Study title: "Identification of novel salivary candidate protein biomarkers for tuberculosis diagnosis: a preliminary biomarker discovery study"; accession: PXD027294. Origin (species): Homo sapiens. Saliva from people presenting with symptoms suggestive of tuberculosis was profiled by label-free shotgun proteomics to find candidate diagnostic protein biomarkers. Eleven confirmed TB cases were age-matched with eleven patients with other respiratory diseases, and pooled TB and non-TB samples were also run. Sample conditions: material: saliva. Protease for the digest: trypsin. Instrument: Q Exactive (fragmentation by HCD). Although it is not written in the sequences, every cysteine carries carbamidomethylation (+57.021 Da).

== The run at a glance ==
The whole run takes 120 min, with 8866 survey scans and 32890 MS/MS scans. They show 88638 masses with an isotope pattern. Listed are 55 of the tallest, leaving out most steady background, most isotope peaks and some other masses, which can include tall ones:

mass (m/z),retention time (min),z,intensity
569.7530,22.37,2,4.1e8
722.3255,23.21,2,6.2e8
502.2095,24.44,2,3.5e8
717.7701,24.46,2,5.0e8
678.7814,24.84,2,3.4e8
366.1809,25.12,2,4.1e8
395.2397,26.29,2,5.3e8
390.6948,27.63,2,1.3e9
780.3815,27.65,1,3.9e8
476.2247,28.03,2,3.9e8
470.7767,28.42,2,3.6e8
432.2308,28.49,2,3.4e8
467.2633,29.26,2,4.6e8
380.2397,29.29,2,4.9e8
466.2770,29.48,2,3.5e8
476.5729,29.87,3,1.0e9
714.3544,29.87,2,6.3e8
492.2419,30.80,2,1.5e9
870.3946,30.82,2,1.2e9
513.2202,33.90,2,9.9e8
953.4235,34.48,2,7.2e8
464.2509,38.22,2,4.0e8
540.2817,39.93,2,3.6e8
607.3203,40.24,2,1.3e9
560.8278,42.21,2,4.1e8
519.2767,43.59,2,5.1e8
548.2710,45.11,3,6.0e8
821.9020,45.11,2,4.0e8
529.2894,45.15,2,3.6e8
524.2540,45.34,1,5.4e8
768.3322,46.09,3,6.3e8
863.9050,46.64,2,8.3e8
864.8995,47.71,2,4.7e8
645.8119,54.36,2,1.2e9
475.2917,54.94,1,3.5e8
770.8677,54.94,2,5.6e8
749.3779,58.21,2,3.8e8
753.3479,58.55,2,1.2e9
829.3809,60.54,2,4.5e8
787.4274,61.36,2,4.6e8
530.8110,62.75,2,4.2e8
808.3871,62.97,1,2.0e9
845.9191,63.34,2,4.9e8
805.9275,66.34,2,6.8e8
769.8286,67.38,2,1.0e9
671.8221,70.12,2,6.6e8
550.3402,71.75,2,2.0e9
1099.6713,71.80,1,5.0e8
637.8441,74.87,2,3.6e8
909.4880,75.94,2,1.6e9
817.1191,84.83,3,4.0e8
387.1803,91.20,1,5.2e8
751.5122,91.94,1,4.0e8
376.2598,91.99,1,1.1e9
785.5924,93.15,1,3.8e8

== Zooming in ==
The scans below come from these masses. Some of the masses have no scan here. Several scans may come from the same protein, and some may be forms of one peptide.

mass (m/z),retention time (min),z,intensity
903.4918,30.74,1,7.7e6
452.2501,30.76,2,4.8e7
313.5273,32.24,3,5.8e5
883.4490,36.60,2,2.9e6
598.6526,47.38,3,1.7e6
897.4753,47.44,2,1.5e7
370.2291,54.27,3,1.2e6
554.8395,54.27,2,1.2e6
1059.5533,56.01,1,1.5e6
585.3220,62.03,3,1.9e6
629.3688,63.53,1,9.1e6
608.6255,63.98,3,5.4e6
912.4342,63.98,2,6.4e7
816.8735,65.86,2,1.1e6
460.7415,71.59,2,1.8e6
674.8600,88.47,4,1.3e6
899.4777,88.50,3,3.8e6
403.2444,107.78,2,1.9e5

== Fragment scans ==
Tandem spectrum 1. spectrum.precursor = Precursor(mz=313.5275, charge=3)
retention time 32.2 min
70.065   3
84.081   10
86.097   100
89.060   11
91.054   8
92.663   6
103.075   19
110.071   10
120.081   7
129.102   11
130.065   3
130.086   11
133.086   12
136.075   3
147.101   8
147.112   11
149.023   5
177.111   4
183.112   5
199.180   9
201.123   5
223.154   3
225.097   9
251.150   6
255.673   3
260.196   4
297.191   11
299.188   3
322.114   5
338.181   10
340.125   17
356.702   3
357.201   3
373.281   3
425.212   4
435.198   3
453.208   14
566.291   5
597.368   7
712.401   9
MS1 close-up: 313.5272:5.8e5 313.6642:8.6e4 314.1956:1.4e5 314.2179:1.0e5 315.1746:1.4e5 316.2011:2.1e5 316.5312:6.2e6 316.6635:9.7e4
Peak annotations: immonium K-NH3 at 84.081; immonium L/I at 86.097; immonium H at 110.071; y1-H2O at 129.102; y1-NH3 at 130.086; y1 at 147.112; a2 at 199.180; internal HL-CO at 223.154; internal SH at 225.097; internal HL at 251.150; y4 2+ at 255.673; y2 at 260.196; y5 2+ at 299.188; internal DSH-H2O at 322.114; internal SHL at 338.181; internal DSH at 340.125; y6 2+ at 356.702; y3 at 373.281; internal LDSH at 453.208; b5 at 566.291; y5 at 597.368; y6 at 712.401
Potential peptides:
#1 LLDSHLIK (prob. 99%)
Protein: 14-3-3 protein sigma (SFN, P31947)

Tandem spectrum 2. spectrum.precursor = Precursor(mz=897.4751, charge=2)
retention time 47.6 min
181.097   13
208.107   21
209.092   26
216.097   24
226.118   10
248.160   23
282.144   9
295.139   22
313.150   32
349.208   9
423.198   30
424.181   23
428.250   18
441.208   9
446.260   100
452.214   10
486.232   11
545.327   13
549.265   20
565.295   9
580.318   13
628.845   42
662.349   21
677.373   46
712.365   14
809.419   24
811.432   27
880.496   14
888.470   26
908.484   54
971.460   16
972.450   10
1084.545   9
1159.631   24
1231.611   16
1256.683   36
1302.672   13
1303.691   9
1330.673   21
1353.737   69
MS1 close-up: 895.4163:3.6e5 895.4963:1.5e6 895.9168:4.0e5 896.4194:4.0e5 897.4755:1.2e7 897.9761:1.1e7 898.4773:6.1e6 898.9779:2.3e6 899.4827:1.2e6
Peak annotations: b2-H2O at 208.107; b2-NH3 at 209.092; internal SQ at 216.097; b2 at 226.118; y2 at 248.160; b3-H2O at 295.139; b3 at 313.150; y3 at 349.208; b4-H2O at 423.198; b4-NH3 at 424.181; y4-H2O at 428.250; b4 at 441.208; y4 at 446.260; internal PPQE at 452.214; y5 at 545.327; internal PPPQE at 549.265; internal PPQEI at 565.295; y10 2+ at 580.318; y11 2+ at 628.845; internal PPPQEI at 662.349; y12 2+ at 677.373; internal PPQEIF at 712.365; p-H2O 2+ at 888.470; b9-H2O at 971.460; b10-H2O at 1084.545; y10 at 1159.631; b11-H2O at 1231.611; y11 at 1256.683; b12-H2O at 1330.673; y12 at 1353.737
Potential peptides:
#1 QPSQPPPQEIFVPTTK (prob. 99%)
Protein: Small proline-rich protein 3 (SPRR3, Q9UBC9)

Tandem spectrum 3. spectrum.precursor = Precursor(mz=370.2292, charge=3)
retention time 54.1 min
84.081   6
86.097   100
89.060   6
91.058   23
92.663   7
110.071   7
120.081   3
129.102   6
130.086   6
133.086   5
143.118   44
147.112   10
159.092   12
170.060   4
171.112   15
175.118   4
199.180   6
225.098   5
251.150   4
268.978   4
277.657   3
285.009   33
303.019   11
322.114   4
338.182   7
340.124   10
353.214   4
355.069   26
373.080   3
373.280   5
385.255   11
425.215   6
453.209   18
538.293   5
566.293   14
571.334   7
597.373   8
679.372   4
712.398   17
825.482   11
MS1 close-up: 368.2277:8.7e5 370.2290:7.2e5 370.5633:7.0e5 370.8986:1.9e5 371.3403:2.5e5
Against scan 1, the neutral mass is about 170.11 Da heavier. Recurring here: that scan's y1, y3, y5 and y6.
Peak annotations: immonium K-NH3 at 84.081; immonium L/I at 86.097; immonium H at 110.071; y1-H2O at 129.102; y1-NH3 at 130.086; a2 at 143.118; y1 at 147.112; b2 at 171.112; internal SH at 225.098; internal HL at 251.150; internal DSH-H2O at 322.114; internal SHL at 338.182; internal DSH at 340.124; y3 at 373.280; internal LDSH at 453.209; y5 at 597.373; y6 at 712.398; y7 at 825.482
Potential peptides:
#1 LGLLDSHLIK (prob. 99%)
Protein: 14-3-3 protein sigma (SFN, P31947)

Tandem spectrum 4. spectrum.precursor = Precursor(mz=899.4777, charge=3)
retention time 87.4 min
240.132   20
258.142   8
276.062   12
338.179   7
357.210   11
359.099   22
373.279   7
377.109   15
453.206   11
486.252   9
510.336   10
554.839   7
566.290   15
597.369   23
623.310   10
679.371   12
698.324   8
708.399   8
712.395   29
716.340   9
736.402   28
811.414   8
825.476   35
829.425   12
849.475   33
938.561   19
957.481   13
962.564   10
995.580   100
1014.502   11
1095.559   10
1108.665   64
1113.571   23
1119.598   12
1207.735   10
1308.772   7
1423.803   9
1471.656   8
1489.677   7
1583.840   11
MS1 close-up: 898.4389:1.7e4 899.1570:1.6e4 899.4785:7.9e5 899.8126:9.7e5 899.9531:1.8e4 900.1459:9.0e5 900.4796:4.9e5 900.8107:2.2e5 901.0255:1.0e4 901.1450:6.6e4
Against scan 3, the neutral mass is about 1587.75 Da heavier. Shared peaks include scan 3's y3, y5, y6 and y7.
Peak annotations: b2-H2O at 240.132; b2 at 258.142; internal CD at 276.062; internal SHL at 338.179; b3 at 357.210; internal CDT-H2O at 359.099; y3 at 373.279; internal CDT at 377.109; internal LDSH at 453.206; b4 at 486.252; y4 at 510.336; y10 2+ at 554.839; y5 at 597.369; b6-H2O at 698.324; y6 at 712.395; b6 at 716.340; b7-H2O at 811.414; y7 at 825.476; b7 at 829.425; y8 at 938.561; b8 at 957.481; y9 at 995.580; b9 at 1014.502; b10-H2O at 1095.559; y10 at 1108.665; b10 at 1113.571; y11 at 1207.735; y12 at 1308.772; y13 at 1423.803; b13-H2O at 1471.656; b13 at 1489.677; y14 at 1583.840
Potential peptides:
#1 EKVETELQGVCDTVLGLLDSHLIK (prob. 99%)
Protein: 14-3-3 protein sigma (SFN, P31947)

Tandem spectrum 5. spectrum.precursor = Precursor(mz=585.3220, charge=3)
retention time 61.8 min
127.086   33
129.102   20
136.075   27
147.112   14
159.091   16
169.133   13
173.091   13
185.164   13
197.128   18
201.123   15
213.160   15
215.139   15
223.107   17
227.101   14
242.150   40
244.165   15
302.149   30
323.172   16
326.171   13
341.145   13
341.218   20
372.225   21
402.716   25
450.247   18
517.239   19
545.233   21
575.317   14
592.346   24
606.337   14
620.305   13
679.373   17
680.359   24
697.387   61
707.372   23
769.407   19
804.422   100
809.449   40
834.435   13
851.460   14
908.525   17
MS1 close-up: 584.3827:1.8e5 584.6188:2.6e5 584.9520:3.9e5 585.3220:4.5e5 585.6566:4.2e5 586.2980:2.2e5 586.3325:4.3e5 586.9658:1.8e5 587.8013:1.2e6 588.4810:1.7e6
Peak annotations: -
Potential peptides: none found

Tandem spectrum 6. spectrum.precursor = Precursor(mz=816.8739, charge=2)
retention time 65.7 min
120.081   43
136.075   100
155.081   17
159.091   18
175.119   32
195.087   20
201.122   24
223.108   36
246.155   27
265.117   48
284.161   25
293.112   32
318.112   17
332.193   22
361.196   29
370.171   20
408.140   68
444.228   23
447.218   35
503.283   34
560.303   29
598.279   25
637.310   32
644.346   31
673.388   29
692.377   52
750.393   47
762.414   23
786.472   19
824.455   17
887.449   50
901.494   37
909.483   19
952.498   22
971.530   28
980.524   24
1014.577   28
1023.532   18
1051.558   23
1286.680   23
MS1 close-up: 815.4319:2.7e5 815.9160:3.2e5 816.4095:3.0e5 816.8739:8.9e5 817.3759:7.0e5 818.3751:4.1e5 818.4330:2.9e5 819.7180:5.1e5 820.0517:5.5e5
Peak annotations: -
Potential peptides: no reliable match

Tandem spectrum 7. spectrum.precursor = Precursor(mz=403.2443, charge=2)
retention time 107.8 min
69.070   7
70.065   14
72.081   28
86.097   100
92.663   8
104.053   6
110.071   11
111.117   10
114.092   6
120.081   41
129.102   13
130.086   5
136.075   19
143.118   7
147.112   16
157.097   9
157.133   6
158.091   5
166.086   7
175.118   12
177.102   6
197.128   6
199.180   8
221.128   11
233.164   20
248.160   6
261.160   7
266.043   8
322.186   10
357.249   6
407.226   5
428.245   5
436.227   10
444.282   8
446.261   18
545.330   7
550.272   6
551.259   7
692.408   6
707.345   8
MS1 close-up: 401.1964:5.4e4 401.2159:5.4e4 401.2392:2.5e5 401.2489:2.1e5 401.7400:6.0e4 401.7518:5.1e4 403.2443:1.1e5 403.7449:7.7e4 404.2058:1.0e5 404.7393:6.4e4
Relative to scan 2, this peptide measures about 988.46 Da lighter. Shared peaks include that scan's y2, y4 and y5.
Peak annotations: immonium P at 70.065; immonium V at 72.081; immonium L/I at 86.097; immonium F at 120.081; y1-H2O at 129.102; y1-NH3 at 130.086; y1 at 147.112; internal VP at 197.128; a2 at 233.164; y2 at 248.160; b2 at 261.160; y4 at 446.261; y5 at 545.330
Potential peptides:
#1 IFVPTTK (prob. 85%)
#2 another sequence or form (prob. 15%)
Protein: Small proline-rich protein 3 (SPRR3, Q9UBC9)

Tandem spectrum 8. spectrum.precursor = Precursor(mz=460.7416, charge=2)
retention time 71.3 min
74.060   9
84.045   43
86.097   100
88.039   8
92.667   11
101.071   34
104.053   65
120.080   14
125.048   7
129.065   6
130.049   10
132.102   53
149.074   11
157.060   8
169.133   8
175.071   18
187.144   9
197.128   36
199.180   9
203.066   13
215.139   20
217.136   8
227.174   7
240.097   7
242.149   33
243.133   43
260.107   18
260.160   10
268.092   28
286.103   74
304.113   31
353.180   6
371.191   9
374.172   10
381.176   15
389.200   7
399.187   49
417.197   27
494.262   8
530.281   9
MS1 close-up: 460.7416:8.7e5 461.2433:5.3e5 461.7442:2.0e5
Peak annotations: immonium T at 74.060; immonium Q-NH3 at 84.045; immonium L/I at 86.097; a1 at 88.039; immonium Q at 101.071; immonium M at 104.053; y1 at 132.102; a2 at 175.071; internal TL-CO at 187.144; internal TL-H2O at 197.128; internal LI-CO at 199.180; b2 at 203.066; internal TL at 215.139; internal LI at 227.174; y2-H2O at 242.149; y2-NH3 at 243.133; internal MQ at 260.107; y2 at 260.160; b3-H2O at 286.103; b3 at 304.113; y3-NH3 at 374.172; a4 at 389.200; b4-H2O at 399.187; b4 at 417.197; b5 at 530.281
Potential peptides:
#1 DSTLIMQL (prob. 99%)
Protein: 14-3-3 protein sigma (SFN, P31947) (or a close relative)

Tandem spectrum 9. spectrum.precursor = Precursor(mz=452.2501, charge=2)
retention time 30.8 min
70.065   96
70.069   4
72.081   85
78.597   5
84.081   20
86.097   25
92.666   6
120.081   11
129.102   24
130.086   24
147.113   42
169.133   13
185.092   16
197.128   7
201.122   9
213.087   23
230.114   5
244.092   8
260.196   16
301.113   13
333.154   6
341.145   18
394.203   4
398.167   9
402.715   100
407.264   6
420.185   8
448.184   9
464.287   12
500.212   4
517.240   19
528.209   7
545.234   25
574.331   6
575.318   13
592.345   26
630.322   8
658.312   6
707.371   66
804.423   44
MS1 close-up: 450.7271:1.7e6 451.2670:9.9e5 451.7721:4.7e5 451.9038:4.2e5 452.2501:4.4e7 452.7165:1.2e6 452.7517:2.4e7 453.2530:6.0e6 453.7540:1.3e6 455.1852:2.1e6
Peak annotations: immonium P at 70.065; immonium V at 72.081; immonium K-NH3 at 84.081; immonium L/I at 86.097; immonium F at 120.081; y1-H2O at 129.102; y1-NH3 at 130.086; y1 at 147.113; a2 at 169.133; internal PD-CO at 185.092; b2 at 197.128; internal PD at 213.087; internal DQ at 244.092; y2 at 260.196; internal DQG at 301.113; internal QGF at 333.154; internal PDQ at 341.145; y7-NH3 2+ at 394.203; internal PDQG at 398.167; y7 2+ at 402.715; y3 at 407.264; internal DQGF at 448.184; y4 at 464.287; internal PDQGF at 545.234; y5-NH3 at 575.318; y5 at 592.345; y6 at 707.371; y7 at 804.423
Potential peptides:
#1 VPDQGFIK (prob. 99%)
Protein: Small proline-rich protein 3 (SPRR3, Q9UBC9)

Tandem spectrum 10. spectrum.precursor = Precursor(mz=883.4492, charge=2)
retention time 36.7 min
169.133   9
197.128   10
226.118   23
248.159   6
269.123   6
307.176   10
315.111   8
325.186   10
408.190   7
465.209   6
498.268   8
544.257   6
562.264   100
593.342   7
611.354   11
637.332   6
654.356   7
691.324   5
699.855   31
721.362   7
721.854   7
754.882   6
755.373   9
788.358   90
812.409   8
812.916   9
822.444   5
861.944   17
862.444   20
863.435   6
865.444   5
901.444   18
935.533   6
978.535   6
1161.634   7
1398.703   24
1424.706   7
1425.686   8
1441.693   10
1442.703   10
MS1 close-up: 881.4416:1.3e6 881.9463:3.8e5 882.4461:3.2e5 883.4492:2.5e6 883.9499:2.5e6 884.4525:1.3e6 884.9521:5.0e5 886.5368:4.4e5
Peak annotations: a2 at 169.133; b2 at 197.128; internal PQ at 226.118; y2 at 248.159; internal PGN at 269.123; b3-H2O at 307.176; internal PGC at 315.111; b3 at 325.186; y3 at 408.190; y4 at 465.209; y5-H2O at 544.257; y5 at 562.264; internal PGNTK[Carbamyl]I at 654.356; y13 2+ at 721.362; y7 at 788.358; b8 at 865.444; y8 at 901.444; b9 at 978.535; y13 at 1441.693; y13 isotope at 1442.703
Potential peptides:
#1 VPQPGNTK[Carbamyl]IPEPGCTK (prob. 45%)
#2 [Carbamyl]-VPQPGNTKIPEPGCTK (prob. 40%)
#3 another sequence or form (prob. 15%)
Localization is not certain.
Protein: Small proline-rich protein 3 (SPRR3, Q9UBC9)

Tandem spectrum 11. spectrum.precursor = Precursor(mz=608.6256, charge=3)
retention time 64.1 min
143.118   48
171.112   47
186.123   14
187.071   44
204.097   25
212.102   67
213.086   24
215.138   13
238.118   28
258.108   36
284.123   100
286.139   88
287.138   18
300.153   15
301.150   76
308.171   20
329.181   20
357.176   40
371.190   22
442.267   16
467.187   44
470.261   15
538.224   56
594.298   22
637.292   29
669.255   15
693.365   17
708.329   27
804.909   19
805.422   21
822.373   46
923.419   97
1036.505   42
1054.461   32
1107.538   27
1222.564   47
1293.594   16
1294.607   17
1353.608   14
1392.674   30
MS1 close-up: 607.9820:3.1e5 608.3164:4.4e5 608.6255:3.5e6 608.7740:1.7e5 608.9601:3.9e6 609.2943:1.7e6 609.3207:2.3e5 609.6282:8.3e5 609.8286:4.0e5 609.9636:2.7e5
Peak annotations: a2 at 143.118; b2 at 171.112; y2-NH3 at 187.071; y2 at 204.097; internal ADA at 258.108; y3-NH3 at 284.123; b3 at 286.139; internal DAL at 300.153; y3 at 301.150; internal VAH at 308.171; a4 at 329.181; b4 at 357.176; internal ADAL at 371.190; a5 at 442.267; internal HVDD at 467.187; b5 at 470.261; b14 at 1392.674
Potential peptides:
#1 VADALTNAVAHVDDMPNA (prob. 90%)
Protein: Hemoglobin subunit alpha (HBA1, P69905) (or a close relative)

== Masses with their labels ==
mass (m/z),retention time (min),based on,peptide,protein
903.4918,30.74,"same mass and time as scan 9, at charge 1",VPDQGFIK,SPRR3
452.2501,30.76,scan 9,VPDQGFIK,SPRR3
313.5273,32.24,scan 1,LLDSHLIK,SFN
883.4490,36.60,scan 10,VPQPGNTK[Carbamyl]IPEPGCTK (site uncertain),SPRR3
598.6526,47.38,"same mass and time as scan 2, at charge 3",QPSQPPPQEIFVPTTK,SPRR3
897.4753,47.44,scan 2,QPSQPPPQEIFVPTTK,SPRR3
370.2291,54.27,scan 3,LGLLDSHLIK,SFN
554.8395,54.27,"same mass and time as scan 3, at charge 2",LGLLDSHLIK,SFN
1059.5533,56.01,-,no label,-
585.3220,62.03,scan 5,no label,-
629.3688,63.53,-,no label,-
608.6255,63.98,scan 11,VADALTNAVAHVDDMPNA,HBA1 (or a close relative)
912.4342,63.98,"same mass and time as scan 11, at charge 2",VADALTNAVAHVDDMPNA,HBA1 (or a close relative)
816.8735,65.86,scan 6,no label,-
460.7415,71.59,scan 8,DSTLIMQL,SFN (or a close relative)
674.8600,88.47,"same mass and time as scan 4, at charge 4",EKVETELQGVCDTVLGLLDSHLIK,SFN
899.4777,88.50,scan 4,EKVETELQGVCDTVLGLLDSHLIK,SFN
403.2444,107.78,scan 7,IFVPTTK,SPRR3

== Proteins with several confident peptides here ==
- Scans 1, 3, 4 and 8: 4 peptides of 14-3-3 protein sigma (SFN, P31947). These scans cover residues 86-109 and 215-222 of its 248 residues. 1 of the peptides could also come from a close relative.
- Scans 2, 7, 9 and 10: 4 peptides of Small proline-rich protein 3 (SPRR3, Q9UBC9). These scans cover residues 23-38, 45-60 and 117-124 of its 169 residues.